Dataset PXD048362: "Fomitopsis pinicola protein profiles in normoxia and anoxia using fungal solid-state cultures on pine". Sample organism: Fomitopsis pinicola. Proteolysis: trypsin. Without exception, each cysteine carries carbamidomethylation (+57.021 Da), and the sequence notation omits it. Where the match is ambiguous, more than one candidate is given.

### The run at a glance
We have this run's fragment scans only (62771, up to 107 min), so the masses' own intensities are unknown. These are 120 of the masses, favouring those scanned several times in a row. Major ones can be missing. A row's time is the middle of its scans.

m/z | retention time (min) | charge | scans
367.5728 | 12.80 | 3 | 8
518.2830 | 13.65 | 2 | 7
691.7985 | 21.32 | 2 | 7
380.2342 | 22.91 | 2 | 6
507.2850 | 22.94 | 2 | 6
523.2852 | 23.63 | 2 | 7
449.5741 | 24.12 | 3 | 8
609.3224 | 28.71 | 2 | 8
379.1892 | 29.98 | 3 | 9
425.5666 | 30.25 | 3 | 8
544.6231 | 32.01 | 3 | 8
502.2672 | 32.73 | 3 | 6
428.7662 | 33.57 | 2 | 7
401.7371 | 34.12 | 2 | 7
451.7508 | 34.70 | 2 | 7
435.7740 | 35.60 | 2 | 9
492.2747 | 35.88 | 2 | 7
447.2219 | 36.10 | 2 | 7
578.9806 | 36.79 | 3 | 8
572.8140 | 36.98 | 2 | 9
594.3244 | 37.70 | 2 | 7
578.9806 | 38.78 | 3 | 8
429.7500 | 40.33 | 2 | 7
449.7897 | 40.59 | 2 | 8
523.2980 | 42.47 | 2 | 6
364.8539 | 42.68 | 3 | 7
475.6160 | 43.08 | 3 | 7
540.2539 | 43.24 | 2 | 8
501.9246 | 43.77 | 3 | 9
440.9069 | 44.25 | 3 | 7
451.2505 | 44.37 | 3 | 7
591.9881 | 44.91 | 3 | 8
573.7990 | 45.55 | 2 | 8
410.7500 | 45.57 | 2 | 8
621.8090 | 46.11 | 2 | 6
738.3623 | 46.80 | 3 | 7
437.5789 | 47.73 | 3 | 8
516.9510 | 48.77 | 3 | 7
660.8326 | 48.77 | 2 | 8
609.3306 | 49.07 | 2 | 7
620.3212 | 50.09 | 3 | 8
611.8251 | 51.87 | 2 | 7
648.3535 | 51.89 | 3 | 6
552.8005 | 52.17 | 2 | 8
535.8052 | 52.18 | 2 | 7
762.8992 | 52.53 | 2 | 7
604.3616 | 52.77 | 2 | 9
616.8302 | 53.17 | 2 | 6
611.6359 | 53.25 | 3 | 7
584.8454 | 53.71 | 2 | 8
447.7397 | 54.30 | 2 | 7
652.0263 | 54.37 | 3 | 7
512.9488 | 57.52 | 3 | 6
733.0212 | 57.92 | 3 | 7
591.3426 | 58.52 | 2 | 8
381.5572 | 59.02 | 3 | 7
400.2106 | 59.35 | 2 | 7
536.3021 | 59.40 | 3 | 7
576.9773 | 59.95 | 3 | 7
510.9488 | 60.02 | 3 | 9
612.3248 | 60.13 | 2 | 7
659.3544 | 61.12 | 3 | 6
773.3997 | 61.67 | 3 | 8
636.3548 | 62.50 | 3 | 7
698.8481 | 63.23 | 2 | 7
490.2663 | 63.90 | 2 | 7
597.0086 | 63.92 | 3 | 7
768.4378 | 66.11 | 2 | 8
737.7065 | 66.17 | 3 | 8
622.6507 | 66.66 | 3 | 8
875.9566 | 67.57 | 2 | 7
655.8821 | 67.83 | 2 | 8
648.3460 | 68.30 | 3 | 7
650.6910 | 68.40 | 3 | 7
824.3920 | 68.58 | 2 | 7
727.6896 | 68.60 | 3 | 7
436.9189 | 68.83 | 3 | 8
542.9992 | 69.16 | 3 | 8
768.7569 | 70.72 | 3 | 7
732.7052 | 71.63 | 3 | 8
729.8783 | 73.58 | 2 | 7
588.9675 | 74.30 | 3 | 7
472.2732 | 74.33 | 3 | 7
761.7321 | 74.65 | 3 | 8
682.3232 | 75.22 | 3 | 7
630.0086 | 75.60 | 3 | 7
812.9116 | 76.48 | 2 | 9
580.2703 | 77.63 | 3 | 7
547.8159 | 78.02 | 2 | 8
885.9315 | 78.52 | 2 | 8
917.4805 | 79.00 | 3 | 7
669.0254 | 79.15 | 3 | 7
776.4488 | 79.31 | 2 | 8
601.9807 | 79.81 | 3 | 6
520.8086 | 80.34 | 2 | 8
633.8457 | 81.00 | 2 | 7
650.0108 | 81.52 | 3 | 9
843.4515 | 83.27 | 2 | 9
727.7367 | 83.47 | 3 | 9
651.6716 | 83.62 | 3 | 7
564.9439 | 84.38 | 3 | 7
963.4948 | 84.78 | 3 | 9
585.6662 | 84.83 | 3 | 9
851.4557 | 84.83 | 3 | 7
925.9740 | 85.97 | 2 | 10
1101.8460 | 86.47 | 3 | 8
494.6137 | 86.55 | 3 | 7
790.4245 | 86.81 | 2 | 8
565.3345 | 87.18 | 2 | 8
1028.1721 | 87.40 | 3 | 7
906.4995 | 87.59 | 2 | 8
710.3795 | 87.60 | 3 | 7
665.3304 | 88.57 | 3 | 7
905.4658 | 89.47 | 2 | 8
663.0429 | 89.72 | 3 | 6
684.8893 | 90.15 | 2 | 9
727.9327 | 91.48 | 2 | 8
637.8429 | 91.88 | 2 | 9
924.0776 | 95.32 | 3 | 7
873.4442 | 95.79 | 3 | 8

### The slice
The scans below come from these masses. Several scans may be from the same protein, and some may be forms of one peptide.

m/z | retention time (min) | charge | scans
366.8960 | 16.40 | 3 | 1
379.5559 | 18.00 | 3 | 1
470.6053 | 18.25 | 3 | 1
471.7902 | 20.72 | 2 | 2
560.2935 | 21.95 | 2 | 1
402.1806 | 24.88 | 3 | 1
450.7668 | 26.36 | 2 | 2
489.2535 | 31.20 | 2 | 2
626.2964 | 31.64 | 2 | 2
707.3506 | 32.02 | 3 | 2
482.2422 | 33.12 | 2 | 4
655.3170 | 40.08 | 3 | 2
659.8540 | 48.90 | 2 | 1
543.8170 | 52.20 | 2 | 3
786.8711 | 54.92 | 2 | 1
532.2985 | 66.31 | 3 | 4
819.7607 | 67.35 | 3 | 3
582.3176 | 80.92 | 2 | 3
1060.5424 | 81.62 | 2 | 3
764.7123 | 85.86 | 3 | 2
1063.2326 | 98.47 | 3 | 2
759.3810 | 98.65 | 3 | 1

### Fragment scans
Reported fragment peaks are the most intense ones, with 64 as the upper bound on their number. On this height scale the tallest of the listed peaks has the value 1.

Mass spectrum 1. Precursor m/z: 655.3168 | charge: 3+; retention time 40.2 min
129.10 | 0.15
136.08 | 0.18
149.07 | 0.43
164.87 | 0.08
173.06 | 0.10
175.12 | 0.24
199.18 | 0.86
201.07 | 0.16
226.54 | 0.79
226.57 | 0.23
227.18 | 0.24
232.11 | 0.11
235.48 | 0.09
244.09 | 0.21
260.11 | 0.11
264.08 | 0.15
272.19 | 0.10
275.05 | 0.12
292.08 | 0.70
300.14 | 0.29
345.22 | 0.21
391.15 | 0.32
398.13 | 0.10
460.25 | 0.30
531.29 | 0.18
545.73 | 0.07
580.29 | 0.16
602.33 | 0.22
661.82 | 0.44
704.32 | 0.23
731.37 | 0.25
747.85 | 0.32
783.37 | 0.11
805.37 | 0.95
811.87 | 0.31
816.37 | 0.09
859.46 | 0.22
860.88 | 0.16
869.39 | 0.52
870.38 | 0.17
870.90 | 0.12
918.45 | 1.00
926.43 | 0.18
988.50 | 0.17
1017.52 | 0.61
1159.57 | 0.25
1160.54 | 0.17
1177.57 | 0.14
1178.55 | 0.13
Candidate peptides: {"LLDGAGDYGNEKEAGEGLR": "confident, 99%"}
From: NADP-dependent oxidoreductase domain-containing protein (FOMPIDRAFT_1023202, S8FJB3, Fomitopsis schrenkii)
Peak identities: 805.37 (b8), 199.18 (a2), 869.39 (y17^2), 661.82 (y12^2), 747.85 (y14^2), 811.87 (y16^2), 1159.57 (y11), 731.37 (y7), 227.18 (b2), 175.12 (y1), 859.46 (y8), 602.33 (y6), 345.22 (y3), 244.09 (int(NE)), 136.08 (Y immonium), 531.29 (y5), 988.50 (y9), 580.29 (y11^2), 860.88 (y17-NH3^2), 783.37 (y15^2), 173.06 (int(DG))
Likely co-fragmented peptide: MCVITEDGVER, charge 2, m/z 654.80; its peaks: 292.08 (b2), 391.15 (b3), 460.25 (y4), 704.32 (y6), 918.45 (y8), 1017.52 (y9)

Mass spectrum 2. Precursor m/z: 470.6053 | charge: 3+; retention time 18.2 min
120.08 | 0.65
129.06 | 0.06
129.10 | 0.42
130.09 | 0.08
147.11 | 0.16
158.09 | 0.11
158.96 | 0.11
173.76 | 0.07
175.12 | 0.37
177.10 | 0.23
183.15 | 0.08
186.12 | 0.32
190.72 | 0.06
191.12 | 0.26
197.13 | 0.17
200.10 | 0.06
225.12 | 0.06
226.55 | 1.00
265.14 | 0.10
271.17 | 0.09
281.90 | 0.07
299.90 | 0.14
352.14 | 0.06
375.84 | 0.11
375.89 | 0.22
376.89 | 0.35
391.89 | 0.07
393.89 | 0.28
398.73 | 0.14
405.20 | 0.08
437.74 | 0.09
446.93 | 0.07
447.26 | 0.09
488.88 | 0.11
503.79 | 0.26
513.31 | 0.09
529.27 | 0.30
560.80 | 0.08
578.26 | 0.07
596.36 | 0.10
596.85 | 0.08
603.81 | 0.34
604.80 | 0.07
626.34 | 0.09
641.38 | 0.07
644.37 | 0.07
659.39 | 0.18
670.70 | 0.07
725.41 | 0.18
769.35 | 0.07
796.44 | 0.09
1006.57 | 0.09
Candidate peptides: {"AFGKPLHSQAVVR": "probable, 90%"}
From: Cytochrome b5 heme-binding domain-containing protein (FOMPIDRAFT_1138891, S8ERQ4, Fomitopsis schrenkii)
Peak identities: 120.08 (F immonium), 175.12 (y1), 191.12 (a2), 503.79 (y9^2), 659.39 (y6), 398.73 (y7^2), 158.09 (y1-NH3), 596.36 (y11^2), 1006.57 (y9), 447.26 (y12^3 iso1), 796.44 (y7), 641.38 (y6-H2O), 446.93 (y12^3)

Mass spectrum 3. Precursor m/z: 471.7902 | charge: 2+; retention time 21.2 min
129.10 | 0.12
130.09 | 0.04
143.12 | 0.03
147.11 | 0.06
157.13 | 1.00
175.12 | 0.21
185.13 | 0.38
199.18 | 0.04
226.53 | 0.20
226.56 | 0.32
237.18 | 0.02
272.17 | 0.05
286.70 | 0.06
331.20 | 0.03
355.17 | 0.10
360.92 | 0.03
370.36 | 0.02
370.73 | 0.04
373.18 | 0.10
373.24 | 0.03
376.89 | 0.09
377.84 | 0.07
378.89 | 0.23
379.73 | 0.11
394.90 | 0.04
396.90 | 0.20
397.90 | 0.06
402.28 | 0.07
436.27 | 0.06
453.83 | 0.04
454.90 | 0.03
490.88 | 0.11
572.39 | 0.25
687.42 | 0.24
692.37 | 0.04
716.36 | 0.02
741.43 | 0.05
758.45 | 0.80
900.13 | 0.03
Candidate peptides: {"AIADGLVKR": "possible, 50%", "AIADGIVKR": "possible, 50%"}
I/L variants: identical fragment masses.
From: NADP-dependent oxidoreductase domain-containing protein (FOMPIDRAFT_1023202, S8FJB3, Fomitopsis schrenkii)
Peak identities (top candidate): 157.13 (a2), 758.45 (y7), 185.13 (b2), 572.39 (y5), 687.42 (y6), 175.12 (y1), 379.73 (y7^2), 402.28 (y3), 436.27 (y8^2), 286.70 (y5^2), 741.43 (y7-NH3), 370.73 (y7-H2O^2)

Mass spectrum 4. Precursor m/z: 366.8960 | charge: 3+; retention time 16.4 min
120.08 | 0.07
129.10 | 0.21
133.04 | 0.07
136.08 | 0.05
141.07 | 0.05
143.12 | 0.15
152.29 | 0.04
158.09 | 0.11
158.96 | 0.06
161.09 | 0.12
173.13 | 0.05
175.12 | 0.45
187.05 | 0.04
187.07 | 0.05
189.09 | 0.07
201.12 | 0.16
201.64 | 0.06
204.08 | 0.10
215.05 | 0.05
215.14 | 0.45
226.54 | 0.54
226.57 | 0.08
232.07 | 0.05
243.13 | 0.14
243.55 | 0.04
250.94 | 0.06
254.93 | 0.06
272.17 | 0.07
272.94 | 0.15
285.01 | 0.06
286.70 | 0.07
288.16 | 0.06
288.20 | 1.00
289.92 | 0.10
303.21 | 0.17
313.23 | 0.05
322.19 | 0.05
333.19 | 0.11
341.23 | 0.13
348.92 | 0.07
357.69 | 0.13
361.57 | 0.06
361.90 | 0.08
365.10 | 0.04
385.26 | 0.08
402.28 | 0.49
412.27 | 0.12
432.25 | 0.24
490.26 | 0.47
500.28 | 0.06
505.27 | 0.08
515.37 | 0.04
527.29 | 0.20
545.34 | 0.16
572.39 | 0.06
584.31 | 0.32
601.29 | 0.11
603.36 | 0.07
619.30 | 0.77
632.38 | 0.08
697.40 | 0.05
Candidate peptides: {"RAIADGLVKR": "possible, 50%", "RAIADGIVKR": "possible, 50%"}
I/L variants: identical fragment masses.
From: NADP-dependent oxidoreductase domain-containing protein (FOMPIDRAFT_1023202, S8FJB3, Fomitopsis schrenkii)
Peak identities (top candidate): 402.28 (y3), 175.12 (y1), 584.31 (b6), 527.29 (b5), 303.21 (y2), 341.23 (b3), 412.27 (b4), 158.09 (y1-NH3), 385.26 (y3-NH3), 286.70 (y5^2), 572.39 (y5), 201.64 (y3^2), 313.23 (a3), 697.40 (b7), 515.37 (y4)

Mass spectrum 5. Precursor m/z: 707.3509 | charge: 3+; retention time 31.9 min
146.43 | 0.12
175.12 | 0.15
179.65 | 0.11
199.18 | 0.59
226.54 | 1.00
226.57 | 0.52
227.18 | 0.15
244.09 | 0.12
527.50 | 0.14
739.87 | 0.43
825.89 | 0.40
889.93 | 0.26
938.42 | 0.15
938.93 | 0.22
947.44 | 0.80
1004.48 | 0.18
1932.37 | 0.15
Relative to scan 1, this peptide measures about 156.10 Da heavier. Recurring here: that scan's b2 and y1. Moved by the same mass, divided by the ion's charge: that scan's y12^2 to 739.87 (y13^2 here), y14^2 to 825.89 (y15^2 here), y16^2 to 889.93 (y17^2 here), y17^2 to 947.44 (y18^2 here).
Candidate peptides: {"LLDGAGDYGNEKEAGEGLRR": "probable, 90%"}
From: NADP-dependent oxidoreductase domain-containing protein (FOMPIDRAFT_1023202, S8FJB3, Fomitopsis schrenkii)
Peak identities: 947.44 (y18^2), 199.18 (a2), 739.87 (y13^2), 825.89 (y15^2), 889.93 (y17^2), 938.93 (y18-NH3^2), 227.18 (b2), 175.12 (y1), 244.09 (int(NE))

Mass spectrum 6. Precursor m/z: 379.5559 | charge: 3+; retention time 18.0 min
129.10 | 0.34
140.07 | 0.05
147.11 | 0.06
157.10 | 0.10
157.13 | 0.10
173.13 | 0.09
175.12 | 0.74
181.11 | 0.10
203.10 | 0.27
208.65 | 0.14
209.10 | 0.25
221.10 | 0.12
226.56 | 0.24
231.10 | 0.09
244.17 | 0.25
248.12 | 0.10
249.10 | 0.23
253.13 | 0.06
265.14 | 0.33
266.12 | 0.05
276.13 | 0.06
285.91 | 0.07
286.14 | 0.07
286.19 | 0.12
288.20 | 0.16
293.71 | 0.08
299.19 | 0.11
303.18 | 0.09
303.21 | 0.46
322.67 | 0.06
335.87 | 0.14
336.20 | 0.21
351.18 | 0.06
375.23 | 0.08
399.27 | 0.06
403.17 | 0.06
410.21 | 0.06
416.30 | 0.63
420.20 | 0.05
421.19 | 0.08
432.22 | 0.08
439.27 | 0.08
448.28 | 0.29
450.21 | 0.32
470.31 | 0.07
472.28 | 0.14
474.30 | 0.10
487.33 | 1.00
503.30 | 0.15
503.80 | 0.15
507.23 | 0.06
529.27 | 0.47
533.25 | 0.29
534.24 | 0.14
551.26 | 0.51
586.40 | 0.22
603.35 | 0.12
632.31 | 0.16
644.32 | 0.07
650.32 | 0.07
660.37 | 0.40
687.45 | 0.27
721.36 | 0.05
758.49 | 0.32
Candidate peptides: {"[Acetyl]-AQHATVALKR": "confident, 99%"}
From: NADP-dependent oxidoreductase domain-containing protein (FOMPIDRAFT_1023202, S8FJB3, Fomitopsis schrenkii)
Peak identities: 487.33 (y4), 175.12 (y1), 416.30 (y3), 551.26 (b5), 303.21 (y2), 450.21 (b4), 758.49 (y7), 448.28 (y8^2), 533.25 (b5-H2O), 687.45 (y6), 244.17 (y4^2), 209.10 (int(HA)), 586.40 (y5), 632.31 (b6-H2O), 503.80 (y9-NH3^2), 503.30 (y9-H2O^2), 208.65 (y3^2), 286.19 (y2-NH3), 299.19 (y8^3), 181.11 (int(HA-CO)), 293.71 (y5^2), 439.27 (y8-H2O^2), 470.31 (y4-NH3), 650.32 (b6), 351.18 (a3), 399.27 (y3-NH3), 276.13 (b5^2), 721.36 (b7), 266.12 (int(QH))

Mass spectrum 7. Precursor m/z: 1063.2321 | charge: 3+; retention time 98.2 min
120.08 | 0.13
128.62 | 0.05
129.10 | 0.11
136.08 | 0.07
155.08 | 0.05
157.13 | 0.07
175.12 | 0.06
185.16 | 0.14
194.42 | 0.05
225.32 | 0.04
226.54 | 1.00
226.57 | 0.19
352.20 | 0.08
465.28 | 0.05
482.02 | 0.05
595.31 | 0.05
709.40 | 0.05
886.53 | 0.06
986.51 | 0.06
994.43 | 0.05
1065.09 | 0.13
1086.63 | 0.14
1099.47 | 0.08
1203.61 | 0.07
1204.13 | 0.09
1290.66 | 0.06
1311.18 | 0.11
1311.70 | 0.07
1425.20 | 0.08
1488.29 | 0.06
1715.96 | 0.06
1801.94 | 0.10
Candidate peptides: {"LVQNLDVDQFTLSEEELKSISALNVNLR": "possible, 60%", "another sequence or form": "possible, 40%"}
From: NADP-dependent oxidoreductase domain-containing protein (FOMPIDRAFT_1023202, S8FJB3, Fomitopsis schrenkii), if the peptide is right
Peak identities: 1086.63 (y10), 185.16 (a2), 120.08 (F immonium), 1801.94 (y16), 1203.61 (y21^2), 1488.29 (y26^2), 886.53 (y8), 175.12 (y1)

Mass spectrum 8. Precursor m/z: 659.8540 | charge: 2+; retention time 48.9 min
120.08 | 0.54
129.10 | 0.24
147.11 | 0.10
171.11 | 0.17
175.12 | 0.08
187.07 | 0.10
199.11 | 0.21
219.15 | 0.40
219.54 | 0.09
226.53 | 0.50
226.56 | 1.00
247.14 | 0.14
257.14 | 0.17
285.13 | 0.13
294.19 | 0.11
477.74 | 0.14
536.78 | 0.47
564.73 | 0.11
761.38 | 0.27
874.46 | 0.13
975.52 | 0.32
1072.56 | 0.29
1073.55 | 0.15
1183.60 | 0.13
Candidate peptides: {"VFPTINNGEISK": "probable, 90%"}
From: Cytochrome b5 heme-binding domain-containing protein (FOMPIDRAFT_1138891, S8ERQ4, Fomitopsis schrenkii)
Peak identities: 120.08 (F immonium), 536.78 (y10^2), 219.15 (a2), 975.52 (y9), 1072.56 (y10), 761.38 (y7), 129.10 (y1-H2O), 199.11 (int(PT)), 171.11 (int(PT-CO)), 247.14 (b2), 874.46 (y8), 147.11 (y1), 187.07 (int(GE))

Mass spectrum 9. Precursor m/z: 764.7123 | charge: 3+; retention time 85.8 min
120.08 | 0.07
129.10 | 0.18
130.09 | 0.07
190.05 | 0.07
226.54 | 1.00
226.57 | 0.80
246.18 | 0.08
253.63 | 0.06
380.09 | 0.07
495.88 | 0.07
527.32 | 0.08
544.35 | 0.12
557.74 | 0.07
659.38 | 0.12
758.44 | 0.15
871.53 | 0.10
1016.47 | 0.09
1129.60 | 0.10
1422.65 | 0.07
Candidate peptides: {"VPFQETWGAM[Oxidation]EELVDQGLVK": "probable, 90%"}
From: NADP-dependent oxidoreductase domain-containing protein (FOMPIDRAFT_1023202, S8FJB3, Fomitopsis schrenkii)
Peak identities: 129.10 (y1-H2O), 758.44 (y7), 659.38 (y6), 544.35 (y5), 871.53 (y8), 1129.60 (y10), 1016.47 (b9), 527.32 (y5-NH3), 246.18 (y2), 120.08 (F immonium), 130.09 (y1-NH3)

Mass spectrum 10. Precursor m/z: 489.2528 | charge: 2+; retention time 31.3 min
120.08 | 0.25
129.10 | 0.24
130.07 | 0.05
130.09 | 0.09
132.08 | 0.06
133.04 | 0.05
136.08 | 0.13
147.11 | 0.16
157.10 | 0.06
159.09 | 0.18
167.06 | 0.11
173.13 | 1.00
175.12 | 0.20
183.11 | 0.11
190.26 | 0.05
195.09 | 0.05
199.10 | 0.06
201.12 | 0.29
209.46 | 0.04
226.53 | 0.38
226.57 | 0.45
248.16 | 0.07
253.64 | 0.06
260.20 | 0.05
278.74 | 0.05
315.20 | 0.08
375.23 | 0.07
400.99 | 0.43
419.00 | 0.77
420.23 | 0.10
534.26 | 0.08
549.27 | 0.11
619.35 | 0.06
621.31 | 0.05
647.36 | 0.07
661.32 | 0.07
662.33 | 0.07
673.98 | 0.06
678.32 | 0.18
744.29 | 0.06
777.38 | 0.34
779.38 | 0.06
Candidate peptides: {"SIVEECLK": "confident, 99%"}
From: Cytochrome b5 heme-binding domain-containing protein (FOMPIDRAFT_1138891, S8ERQ4, Fomitopsis schrenkii)
Peak identities: 173.13 (a2), 777.38 (y6), 201.12 (b2), 129.10 (y1-H2O), 678.32 (y5), 147.11 (y1), 183.11 (b2-H2O), 549.27 (y4), 420.23 (y3), 130.09 (y1-NH3), 133.04 (C(cam) immonium), 260.20 (y2)

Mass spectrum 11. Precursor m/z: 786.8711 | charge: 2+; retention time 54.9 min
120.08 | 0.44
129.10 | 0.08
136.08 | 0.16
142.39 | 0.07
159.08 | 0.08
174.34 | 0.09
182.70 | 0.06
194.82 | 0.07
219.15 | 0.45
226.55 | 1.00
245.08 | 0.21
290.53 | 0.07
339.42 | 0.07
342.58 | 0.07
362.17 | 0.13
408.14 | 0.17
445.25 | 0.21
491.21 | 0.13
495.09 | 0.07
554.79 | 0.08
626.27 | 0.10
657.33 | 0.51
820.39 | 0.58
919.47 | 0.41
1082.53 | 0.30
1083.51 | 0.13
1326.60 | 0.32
Candidate peptides: {"FVDEYVYPDAQAR": "confident, 99%"}
From: Cytochrome b5 heme-binding domain-containing protein (FOMPIDRAFT_1138891, S8ERQ4, Fomitopsis schrenkii)
Peak identities: 820.39 (y7), 657.33 (y6), 219.15 (a2), 120.08 (F immonium), 919.47 (y8), 1326.60 (y11), 1082.53 (y9), 245.08 (int(DE)), 445.25 (y4), 408.14 (int(DEY)), 136.08 (Y immonium), 491.21 (b4), 362.17 (b3)

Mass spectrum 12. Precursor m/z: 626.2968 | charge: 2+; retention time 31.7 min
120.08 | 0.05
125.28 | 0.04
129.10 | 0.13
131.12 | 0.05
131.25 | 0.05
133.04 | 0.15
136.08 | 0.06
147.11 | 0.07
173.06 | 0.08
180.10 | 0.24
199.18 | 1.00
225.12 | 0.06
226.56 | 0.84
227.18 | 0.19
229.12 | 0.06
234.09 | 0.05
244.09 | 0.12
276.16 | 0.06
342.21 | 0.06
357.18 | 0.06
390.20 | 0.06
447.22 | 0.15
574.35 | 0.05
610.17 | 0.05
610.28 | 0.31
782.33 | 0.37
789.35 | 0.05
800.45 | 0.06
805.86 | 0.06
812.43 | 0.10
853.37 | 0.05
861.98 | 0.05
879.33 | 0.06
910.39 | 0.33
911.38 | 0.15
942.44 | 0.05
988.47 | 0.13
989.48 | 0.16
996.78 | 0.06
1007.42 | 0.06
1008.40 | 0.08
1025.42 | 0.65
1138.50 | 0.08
Relative to scan 1, this peptide measures about 712.35 Da lighter. Recurring here: scan 1's b2. Shifted by that mass: that scan's y8 to 147.11 (y1 here), y9 to 276.16 (y2 here), y11 to 447.22 (y4 here).
Candidate peptides: {"LLDGAGDYGNEK": "confident, 99%"}
From: NADP-dependent oxidoreductase domain-containing protein (FOMPIDRAFT_1023202, S8FJB3, Fomitopsis schrenkii)
Peak identities: 199.18 (a2), 1025.42 (y10), 782.33 (y7), 910.39 (y9), 610.28 (y5), 227.18 (b2), 447.22 (y4), 129.10 (y1-H2O), 244.09 (int(NE)), 1138.50 (y11), 173.06 (int(DG)), 1008.40 (y10-NH3), 147.11 (y1), 390.20 (y3), 136.08 (Y immonium), 276.16 (y2), 229.12 (int(LD)), 357.18 (int(LDGA)), 342.21 (b3), 853.37 (y8)

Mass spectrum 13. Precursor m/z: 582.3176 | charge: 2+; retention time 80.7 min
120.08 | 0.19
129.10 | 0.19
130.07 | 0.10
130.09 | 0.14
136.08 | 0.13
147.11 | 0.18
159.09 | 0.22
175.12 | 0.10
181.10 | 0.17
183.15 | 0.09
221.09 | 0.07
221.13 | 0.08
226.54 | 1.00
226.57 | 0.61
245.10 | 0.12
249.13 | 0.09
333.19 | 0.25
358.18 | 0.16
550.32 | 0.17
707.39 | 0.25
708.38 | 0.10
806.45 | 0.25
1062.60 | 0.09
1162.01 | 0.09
Candidate peptides: {"M[Oxidation]PLVGFGLWK": "confident, 99%"}
From: NADP-dependent oxidoreductase domain-containing protein (FOMPIDRAFT_1023202, S8FJB3, Fomitopsis schrenkii)
Peak identities: 806.45 (y7), 333.19 (y2), 707.39 (y6), 159.09 (W immonium), 129.10 (y1-H2O), 120.08 (F immonium), 147.11 (y1), 181.10 (b2-CH4SO), 550.32 (precursor-CH4SO^2), 358.18 (b3), 130.09 (y1-NH3), 245.10 (b2)

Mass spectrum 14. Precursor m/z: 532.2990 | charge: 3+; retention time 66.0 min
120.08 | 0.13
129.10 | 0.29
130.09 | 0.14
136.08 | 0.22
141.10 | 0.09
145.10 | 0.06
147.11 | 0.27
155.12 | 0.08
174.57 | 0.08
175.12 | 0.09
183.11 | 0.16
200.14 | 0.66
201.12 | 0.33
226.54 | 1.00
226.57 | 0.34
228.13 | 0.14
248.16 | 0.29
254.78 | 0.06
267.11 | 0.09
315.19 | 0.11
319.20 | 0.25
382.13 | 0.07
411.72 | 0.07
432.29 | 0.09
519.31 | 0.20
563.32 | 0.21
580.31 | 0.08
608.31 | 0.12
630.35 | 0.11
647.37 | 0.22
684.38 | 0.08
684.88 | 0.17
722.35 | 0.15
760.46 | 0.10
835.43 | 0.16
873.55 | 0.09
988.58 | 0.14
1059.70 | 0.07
Candidate peptides: {"NLLEHDLIQSIATK": "confident, 99%"}
From: NADP-dependent oxidoreductase domain-containing protein (FOMPIDRAFT_1023202, S8FJB3, Fomitopsis schrenkii)
Peak identities: 200.14 (a2), 201.12 (int(SI)), 129.10 (y1-H2O), 248.16 (y2), 147.11 (y1), 319.20 (y3), 647.37 (y6), 563.32 (y10^2), 519.31 (y5), 183.11 (int(SI-H2O)), 835.43 (b7), 722.35 (b6), 988.58 (y9), 228.13 (b2), 130.09 (y1-NH3), 315.19 (y6-H2O^2), 630.35 (y6-NH3), 760.46 (y7), 267.11 (int(EH)), 432.29 (y4), 873.55 (y8), 684.38 (y12^2)

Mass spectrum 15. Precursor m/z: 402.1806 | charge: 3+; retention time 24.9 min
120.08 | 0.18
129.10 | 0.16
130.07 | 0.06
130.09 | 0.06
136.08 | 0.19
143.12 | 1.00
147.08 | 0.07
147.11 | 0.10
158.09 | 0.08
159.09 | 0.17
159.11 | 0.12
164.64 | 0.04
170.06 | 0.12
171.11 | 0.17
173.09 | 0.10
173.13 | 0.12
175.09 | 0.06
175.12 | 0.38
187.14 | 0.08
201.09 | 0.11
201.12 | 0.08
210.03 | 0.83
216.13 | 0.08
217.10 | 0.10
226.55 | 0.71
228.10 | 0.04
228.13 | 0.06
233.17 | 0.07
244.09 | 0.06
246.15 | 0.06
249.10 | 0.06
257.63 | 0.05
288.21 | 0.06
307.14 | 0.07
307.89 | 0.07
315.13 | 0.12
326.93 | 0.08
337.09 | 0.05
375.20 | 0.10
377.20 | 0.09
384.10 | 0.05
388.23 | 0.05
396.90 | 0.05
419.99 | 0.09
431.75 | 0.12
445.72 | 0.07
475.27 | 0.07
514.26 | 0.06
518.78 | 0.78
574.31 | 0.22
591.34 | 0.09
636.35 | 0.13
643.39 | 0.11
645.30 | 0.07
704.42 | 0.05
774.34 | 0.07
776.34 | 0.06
Candidate peptides: {"MAEVEMHAMR": "probable, 90%"}
From: Cytochrome b5 heme-binding domain-containing protein (FOMPIDRAFT_1138891, S8ERQ4, Fomitopsis schrenkii)
Peak identities: 175.12 (y1), 377.20 (y3), 158.09 (y1-NH3), 774.34 (y6), 645.30 (y5), 514.26 (y4), 175.09 (a2), 257.63 (y4^2)

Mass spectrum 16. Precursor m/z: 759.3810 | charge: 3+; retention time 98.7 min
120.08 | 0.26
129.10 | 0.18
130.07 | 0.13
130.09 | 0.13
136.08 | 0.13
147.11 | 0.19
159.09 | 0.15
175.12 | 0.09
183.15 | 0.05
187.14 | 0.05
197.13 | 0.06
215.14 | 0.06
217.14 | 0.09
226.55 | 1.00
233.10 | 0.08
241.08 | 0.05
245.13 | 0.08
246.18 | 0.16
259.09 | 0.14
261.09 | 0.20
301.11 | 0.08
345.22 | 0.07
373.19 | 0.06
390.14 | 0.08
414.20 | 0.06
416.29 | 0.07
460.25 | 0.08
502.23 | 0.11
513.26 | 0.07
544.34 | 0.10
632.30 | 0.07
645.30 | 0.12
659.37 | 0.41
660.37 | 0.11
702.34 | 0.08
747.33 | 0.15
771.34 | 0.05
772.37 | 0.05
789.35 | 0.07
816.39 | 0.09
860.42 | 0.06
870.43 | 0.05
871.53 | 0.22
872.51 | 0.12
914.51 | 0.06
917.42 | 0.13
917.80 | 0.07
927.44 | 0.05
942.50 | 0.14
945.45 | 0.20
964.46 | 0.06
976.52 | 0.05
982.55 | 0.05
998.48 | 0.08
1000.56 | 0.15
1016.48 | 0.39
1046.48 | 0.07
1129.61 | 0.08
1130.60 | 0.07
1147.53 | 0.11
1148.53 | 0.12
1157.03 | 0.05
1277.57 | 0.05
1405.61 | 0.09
Against scan 9, the neutral mass is about 15.99 Da lighter. Shared peaks include scan 9's b9, y2, y5, y6, y8 and y10.
Candidate peptides: {"VPFQETWGAMEELVDQGLVK": "confident, 99%"}
From: NADP-dependent oxidoreductase domain-containing protein (FOMPIDRAFT_1023202, S8FJB3, Fomitopsis schrenkii)
Peak identities: 659.37 (y6), 1016.48 (b9), 120.08 (F immonium), 871.53 (y8), 945.45 (b8), 147.11 (y1), 129.10 (y1-H2O), 246.18 (y2), 159.09 (W immonium), 1000.56 (y9), 130.09 (y1-NH3), 1148.53 (b10 iso1), 1147.53 (b10), 502.23 (int(PFQE)), 544.34 (y5), 1405.61 (b12), 702.34 (b6), 1129.61 (y10), 301.11 (int(DQG)), 998.48 (b9-H2O), 416.29 (y4), 373.19 (int(PFQ)), 414.20 (int(DQGL)), 197.13 (b2), 870.43 (b7-H2O), 982.55 (y9-H2O), 927.44 (b8-H2O)

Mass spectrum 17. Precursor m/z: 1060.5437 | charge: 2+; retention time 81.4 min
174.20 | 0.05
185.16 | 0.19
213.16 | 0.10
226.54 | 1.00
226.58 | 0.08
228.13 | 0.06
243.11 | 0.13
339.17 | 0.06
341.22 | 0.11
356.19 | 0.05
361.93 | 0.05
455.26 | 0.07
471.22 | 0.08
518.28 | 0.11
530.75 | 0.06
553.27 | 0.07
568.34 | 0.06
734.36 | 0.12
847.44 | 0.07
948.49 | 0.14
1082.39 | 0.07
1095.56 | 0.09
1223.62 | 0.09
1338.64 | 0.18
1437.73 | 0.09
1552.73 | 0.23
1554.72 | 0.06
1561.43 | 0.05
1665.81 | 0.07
Candidate peptides: {"LVQNLDVDQFTLSEEELK": "confident, 99%"}
From: NADP-dependent oxidoreductase domain-containing protein (FOMPIDRAFT_1023202, S8FJB3, Fomitopsis schrenkii)
Peak identities: 1552.73 (y13), 185.16 (a2), 1338.64 (y11), 948.49 (y8), 243.11 (int(QN)), 734.36 (y6), 341.22 (b3), 518.28 (y4), 213.16 (b2), 1095.56 (y9), 1223.62 (y10), 471.22 (int(QNLD)), 847.44 (y7), 1665.81 (y14), 455.26 (b4), 568.34 (b5), 228.13 (int(VQ))

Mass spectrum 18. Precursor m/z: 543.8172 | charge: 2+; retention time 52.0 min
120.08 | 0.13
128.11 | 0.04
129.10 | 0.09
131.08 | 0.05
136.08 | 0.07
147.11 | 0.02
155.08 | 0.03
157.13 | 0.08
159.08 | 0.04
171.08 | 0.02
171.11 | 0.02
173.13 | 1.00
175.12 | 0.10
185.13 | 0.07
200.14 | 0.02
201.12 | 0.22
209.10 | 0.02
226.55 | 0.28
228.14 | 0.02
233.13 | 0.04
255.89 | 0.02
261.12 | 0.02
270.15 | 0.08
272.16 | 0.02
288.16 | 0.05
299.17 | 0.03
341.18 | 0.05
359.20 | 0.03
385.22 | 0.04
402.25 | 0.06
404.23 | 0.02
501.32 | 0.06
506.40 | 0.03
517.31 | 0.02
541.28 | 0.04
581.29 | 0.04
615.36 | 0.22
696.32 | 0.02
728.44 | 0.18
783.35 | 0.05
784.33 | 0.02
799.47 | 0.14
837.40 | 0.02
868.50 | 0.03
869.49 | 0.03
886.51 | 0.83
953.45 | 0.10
Candidate peptides: {"SISALNVNLR": "confident, 99%"}
From: NADP-dependent oxidoreductase domain-containing protein (FOMPIDRAFT_1023202, S8FJB3, Fomitopsis schrenkii)
Peak identities: 173.13 (a2), 886.51 (y8), 201.12 (b2), 615.36 (y5), 728.44 (y6), 799.47 (y7), 175.12 (y1), 157.13 (int(AL-CO)), 270.15 (b3-H2O), 185.13 (int(AL)), 402.25 (y3), 501.32 (y4), 341.18 (b4-H2O), 288.16 (b3), 131.08 (int(SA-CO)), 385.22 (y3-NH3), 159.08 (int(SA)), 299.17 (int(ALN)), 868.50 (y8-H2O), 359.20 (b4), 869.49 (y8-NH3), 272.16 (int(ISA)), 228.14 (int(LN)), 200.14 (int(LN-CO))

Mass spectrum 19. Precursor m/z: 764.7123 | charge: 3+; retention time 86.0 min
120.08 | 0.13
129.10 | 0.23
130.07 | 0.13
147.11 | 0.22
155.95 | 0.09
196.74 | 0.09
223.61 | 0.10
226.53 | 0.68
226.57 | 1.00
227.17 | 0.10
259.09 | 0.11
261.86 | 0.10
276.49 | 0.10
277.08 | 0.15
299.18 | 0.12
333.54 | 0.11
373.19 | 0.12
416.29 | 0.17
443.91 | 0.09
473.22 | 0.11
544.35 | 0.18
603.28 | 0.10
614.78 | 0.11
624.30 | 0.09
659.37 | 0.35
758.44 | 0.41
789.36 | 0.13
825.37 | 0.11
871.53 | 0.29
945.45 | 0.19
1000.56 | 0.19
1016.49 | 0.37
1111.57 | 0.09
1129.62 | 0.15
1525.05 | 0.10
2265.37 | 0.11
Same precursor as scan 9 and at about the same time. The peaks in common include that scan's b9, y5, y6, y7, y8 and y10.
Candidate peptides: {"VPFQETWGAM[Oxidation]EELVDQGLVK": "confident, 99%"}
From: NADP-dependent oxidoreductase domain-containing protein (FOMPIDRAFT_1023202, S8FJB3, Fomitopsis schrenkii)
Peak identities: 758.44 (y7), 1016.49 (b9), 659.37 (y6), 871.53 (y8), 129.10 (y1-H2O), 147.11 (y1), 945.45 (b8), 1000.56 (y9), 544.35 (y5), 416.29 (y4), 1129.62 (y10), 789.36 (int(PFQETW)), 120.08 (F immonium), 373.19 (int(PFQ)), 603.28 (int(PFQET))

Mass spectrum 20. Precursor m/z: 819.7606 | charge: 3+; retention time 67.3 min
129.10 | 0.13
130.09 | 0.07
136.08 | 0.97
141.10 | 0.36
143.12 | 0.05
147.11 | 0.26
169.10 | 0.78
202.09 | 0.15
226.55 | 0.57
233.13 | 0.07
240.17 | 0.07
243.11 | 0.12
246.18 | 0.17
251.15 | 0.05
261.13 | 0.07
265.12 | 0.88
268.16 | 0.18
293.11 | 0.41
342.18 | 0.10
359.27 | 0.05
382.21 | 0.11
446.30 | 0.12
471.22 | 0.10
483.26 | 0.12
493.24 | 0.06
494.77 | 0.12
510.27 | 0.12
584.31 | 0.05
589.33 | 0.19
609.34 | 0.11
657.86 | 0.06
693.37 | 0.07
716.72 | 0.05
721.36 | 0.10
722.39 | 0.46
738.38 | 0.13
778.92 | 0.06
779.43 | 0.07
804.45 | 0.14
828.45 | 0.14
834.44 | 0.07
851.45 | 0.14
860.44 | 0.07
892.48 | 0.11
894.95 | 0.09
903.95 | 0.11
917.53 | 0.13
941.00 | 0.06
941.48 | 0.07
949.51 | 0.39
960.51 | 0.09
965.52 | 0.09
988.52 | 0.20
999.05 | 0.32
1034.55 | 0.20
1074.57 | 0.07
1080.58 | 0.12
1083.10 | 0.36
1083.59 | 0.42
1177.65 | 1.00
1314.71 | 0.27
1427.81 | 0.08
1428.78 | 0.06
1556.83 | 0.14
Candidate peptides: {"YEPAVNQVELHPYLTQESLVK": "confident, 99%"}
From: NADP-dependent oxidoreductase domain-containing protein (FOMPIDRAFT_1023202, S8FJB3, Fomitopsis schrenkii)
Peak identities: 1177.65 (y10), 136.08 (Y immonium), 265.12 (a2), 169.10 (int(PA)), 722.39 (y19^3), 293.11 (b2), 949.51 (y16^2), 141.10 (int(PA-CO)), 1083.10 (y19^2), 999.05 (y17^2), 1314.71 (y11), 147.11 (y1), 1034.55 (y18^2), 589.33 (y10^2), 268.16 (int(PAV)), 246.18 (y2), 804.45 (y7), 828.45 (y14^2), 1556.83 (y13), 917.53 (y8), 129.10 (y1-H2O), 510.27 (int(PAVNQ)), 243.11 (int(NQ)), 1080.58 (y9), 446.30 (y4), 382.21 (int(PAVN)), 892.48 (y15^2), 609.34 (int(PAVNQV)), 342.18 (int(VNQ)), 471.22 (int(NQVE)), 130.09 (y1-NH3), 261.13 (int(PY)), 1074.57 (y19-NH3^2), 233.13 (int(PY-CO)), 778.92 (y13^2), 941.00 (y16-NH3^2), 657.86 (y11^2), 251.15 (int(LH)), 359.27 (y3)

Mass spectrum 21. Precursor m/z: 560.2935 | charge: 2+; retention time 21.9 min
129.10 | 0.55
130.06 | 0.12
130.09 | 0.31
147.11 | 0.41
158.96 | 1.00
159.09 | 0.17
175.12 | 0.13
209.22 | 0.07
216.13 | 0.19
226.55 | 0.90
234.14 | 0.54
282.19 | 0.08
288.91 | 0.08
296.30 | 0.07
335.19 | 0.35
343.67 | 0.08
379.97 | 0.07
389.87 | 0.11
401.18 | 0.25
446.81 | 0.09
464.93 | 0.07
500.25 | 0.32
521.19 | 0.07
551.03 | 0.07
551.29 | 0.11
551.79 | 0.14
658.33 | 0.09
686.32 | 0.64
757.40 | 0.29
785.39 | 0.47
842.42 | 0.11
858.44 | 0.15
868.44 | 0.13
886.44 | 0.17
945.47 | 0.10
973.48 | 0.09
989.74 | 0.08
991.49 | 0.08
Candidate peptides: {"REDVWVTSK": "confident, 99%"}
From: NADP-dependent oxidoreductase domain-containing protein (FOMPIDRAFT_1023202, S8FJB3, Fomitopsis schrenkii)
Peak identities: 686.32 (b5), 129.10 (y1-H2O), 234.14 (y2), 785.39 (b6), 147.11 (y1), 335.19 (y3), 500.25 (b4), 130.09 (y1-NH3), 757.40 (a6), 401.18 (b3), 216.13 (y2-H2O), 886.44 (b7), 159.09 (W immonium), 551.79 (precursor-NH3^2), 868.44 (b7-H2O), 551.29 (precursor-H2O^2), 945.47 (y8-H2O), 658.33 (a5), 973.48 (b8), 343.67 (b5^2)

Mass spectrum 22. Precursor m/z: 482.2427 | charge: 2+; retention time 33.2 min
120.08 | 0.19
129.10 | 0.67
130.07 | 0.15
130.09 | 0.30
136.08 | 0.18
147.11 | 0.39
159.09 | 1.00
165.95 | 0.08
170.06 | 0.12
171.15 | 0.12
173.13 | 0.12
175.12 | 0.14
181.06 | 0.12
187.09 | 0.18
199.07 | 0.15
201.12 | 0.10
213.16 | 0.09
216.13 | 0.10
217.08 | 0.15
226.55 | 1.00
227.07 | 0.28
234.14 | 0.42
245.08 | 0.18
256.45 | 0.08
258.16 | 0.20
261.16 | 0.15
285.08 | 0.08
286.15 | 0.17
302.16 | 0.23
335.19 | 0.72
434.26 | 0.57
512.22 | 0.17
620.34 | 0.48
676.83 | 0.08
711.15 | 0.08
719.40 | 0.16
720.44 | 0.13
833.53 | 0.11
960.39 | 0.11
Compared with scan 21, this peptide measures about 156.10 Da lighter. Shared peaks include scan 21's y1, y2 and y3. Shifted by that mass: scan 21's b3 to 245.08 (b2 here).
Candidate peptides: {"EDVWVTSK": "confident, 99%"}
From: NADP-dependent oxidoreductase domain-containing protein (FOMPIDRAFT_1023202, S8FJB3, Fomitopsis schrenkii)
Peak identities: 159.09 (W immonium), 335.19 (y3), 129.10 (y1-H2O), 434.26 (y4), 620.34 (y5), 234.14 (y2), 147.11 (y1), 130.09 (y1-NH3), 227.07 (b2-H2O), 302.16 (y5-NH3^2), 258.16 (int(VW-CO)), 245.08 (b2), 286.15 (int(VW)), 512.22 (b4-H2O), 719.40 (y6), 217.08 (a2), 173.13 (int(VT-CO)), 201.12 (int(VT)), 216.13 (y2-H2O)

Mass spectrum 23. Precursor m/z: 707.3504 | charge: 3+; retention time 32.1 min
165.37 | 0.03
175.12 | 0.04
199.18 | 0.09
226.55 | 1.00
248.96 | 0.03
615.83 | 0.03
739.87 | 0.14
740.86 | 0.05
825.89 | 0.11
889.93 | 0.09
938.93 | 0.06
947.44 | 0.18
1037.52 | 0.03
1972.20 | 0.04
Same precursor as scan 5 and at about the same time. Shared peaks include that scan's y1, y13^2, y15^2, y17^2 and y18^2.
Candidate peptides: {"LLDGAGDYGNEKEAGEGLRR": "probable, 90%"}
From: NADP-dependent oxidoreductase domain-containing protein (FOMPIDRAFT_1023202, S8FJB3, Fomitopsis schrenkii)
Peak identities: 947.44 (y18^2), 739.87 (y13^2), 825.89 (y15^2), 199.18 (a2), 889.93 (y17^2), 938.93 (y18-NH3^2), 175.12 (y1)

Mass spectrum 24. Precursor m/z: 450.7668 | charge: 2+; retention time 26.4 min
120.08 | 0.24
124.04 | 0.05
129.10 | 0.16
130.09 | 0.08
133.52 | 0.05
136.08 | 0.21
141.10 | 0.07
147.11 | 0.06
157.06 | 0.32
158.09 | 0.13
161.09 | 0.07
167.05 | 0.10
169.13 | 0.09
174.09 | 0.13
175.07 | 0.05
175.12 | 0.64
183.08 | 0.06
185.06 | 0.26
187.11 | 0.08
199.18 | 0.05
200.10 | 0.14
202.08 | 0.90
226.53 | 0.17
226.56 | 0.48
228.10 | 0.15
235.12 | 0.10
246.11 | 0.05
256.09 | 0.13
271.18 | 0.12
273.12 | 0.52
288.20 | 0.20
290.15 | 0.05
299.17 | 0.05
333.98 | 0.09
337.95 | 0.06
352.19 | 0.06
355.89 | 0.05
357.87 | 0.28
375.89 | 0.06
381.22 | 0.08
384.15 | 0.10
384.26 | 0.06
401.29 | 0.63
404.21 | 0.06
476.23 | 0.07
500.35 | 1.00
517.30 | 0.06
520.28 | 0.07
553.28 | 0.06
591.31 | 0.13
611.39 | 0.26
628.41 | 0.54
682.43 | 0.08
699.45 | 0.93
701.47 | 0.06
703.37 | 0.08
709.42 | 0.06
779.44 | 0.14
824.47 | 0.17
Candidate peptides: {"SNAQVLLR": "confident, 99%"}
From: NADP-dependent oxidoreductase domain-containing protein (FOMPIDRAFT_1023202, S8FJB3, Fomitopsis schrenkii)
Peak identities: 500.35 (y4), 699.45 (y6), 202.08 (b2), 175.12 (y1), 401.29 (y3), 628.41 (y5), 273.12 (b3), 611.39 (y5-NH3), 185.06 (b2-NH3), 288.20 (y2), 200.10 (int(AQ)), 174.09 (a2), 256.09 (b3-NH3), 158.09 (y1-NH3), 271.18 (y2-NH3), 384.15 (b4-NH3), 682.43 (y6-NH3)

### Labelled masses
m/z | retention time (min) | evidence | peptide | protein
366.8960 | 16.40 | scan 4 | RAIADGLVKR (I or L uncertain) | NADP-dependent oxidoreductase domain-containing protein (S8FJB3)
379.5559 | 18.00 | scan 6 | [Acetyl]-AQHATVALKR | NADP-dependent oxidoreductase domain-containing protein (S8FJB3)
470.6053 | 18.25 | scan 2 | AFGKPLHSQAVVR | Cytochrome b5 heme-binding domain-containing protein (S8ERQ4)
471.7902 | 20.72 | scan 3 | AIADGLVKR (I or L uncertain) | NADP-dependent oxidoreductase domain-containing protein (S8FJB3)
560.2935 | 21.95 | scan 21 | REDVWVTSK | NADP-dependent oxidoreductase domain-containing protein (S8FJB3)
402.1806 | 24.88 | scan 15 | MAEVEMHAMR | Cytochrome b5 heme-binding domain-containing protein (S8ERQ4)
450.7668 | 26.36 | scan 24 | SNAQVLLR | NADP-dependent oxidoreductase domain-containing protein (S8FJB3)
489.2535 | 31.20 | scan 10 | SIVEECLK | Cytochrome b5 heme-binding domain-containing protein (S8ERQ4)
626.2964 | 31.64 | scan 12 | LLDGAGDYGNEK | NADP-dependent oxidoreductase domain-containing protein (S8FJB3)
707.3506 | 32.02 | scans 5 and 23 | LLDGAGDYGNEKEAGEGLRR | NADP-dependent oxidoreductase domain-containing protein (S8FJB3)
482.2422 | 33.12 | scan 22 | EDVWVTSK | NADP-dependent oxidoreductase domain-containing protein (S8FJB3)
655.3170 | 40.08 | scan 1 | LLDGAGDYGNEKEAGEGLR | NADP-dependent oxidoreductase domain-containing protein (S8FJB3)
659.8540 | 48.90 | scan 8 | VFPTINNGEISK | Cytochrome b5 heme-binding domain-containing protein (S8ERQ4)
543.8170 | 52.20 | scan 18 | SISALNVNLR | NADP-dependent oxidoreductase domain-containing protein (S8FJB3)
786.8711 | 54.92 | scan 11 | FVDEYVYPDAQAR | Cytochrome b5 heme-binding domain-containing protein (S8ERQ4)
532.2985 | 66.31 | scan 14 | NLLEHDLIQSIATK | NADP-dependent oxidoreductase domain-containing protein (S8FJB3)
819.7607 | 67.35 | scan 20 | YEPAVNQVELHPYLTQESLVK | NADP-dependent oxidoreductase domain-containing protein (S8FJB3)
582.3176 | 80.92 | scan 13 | M[Oxidation]PLVGFGLWK | NADP-dependent oxidoreductase domain-containing protein (S8FJB3)
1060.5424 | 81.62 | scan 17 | LVQNLDVDQFTLSEEELK | NADP-dependent oxidoreductase domain-containing protein (S8FJB3)
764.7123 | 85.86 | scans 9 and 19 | VPFQETWGAM[Oxidation]EELVDQGLVK | NADP-dependent oxidoreductase domain-containing protein (S8FJB3)
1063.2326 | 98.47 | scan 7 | LVQNLDVDQFTLSEEELKSISALNVNLR (uncertain) | NADP-dependent oxidoreductase domain-containing protein (S8FJB3), if the peptide is right
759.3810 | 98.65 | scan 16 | VPFQETWGAMEELVDQGLVK | NADP-dependent oxidoreductase domain-containing protein (S8FJB3)

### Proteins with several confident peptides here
- Scans 1, 3, 4, 5, 6, 9, 12, 13, 14, 16, 17, 18, 19, 20, 21, 22, 23 and 24: 15 peptides of NADP-dependent oxidoreductase domain-containing protein (FOMPIDRAFT_1023202, S8FJB3, Fomitopsis schrenkii). These scans cover residues 2-11, 16-25, 45-81, 144-163, 184-204, 235-248, 252-259 and 278-305 of its 320 residues. Scan 7 may belong here too.
- Scans 2, 8, 10, 11 and 15: 5 peptides of Cytochrome b5 heme-binding domain-containing protein (FOMPIDRAFT_1138891, S8ERQ4, Fomitopsis schrenkii). These scans cover residues 91-102, 134-146, 161-170, 380-387 and 394-406 of its 520 residues.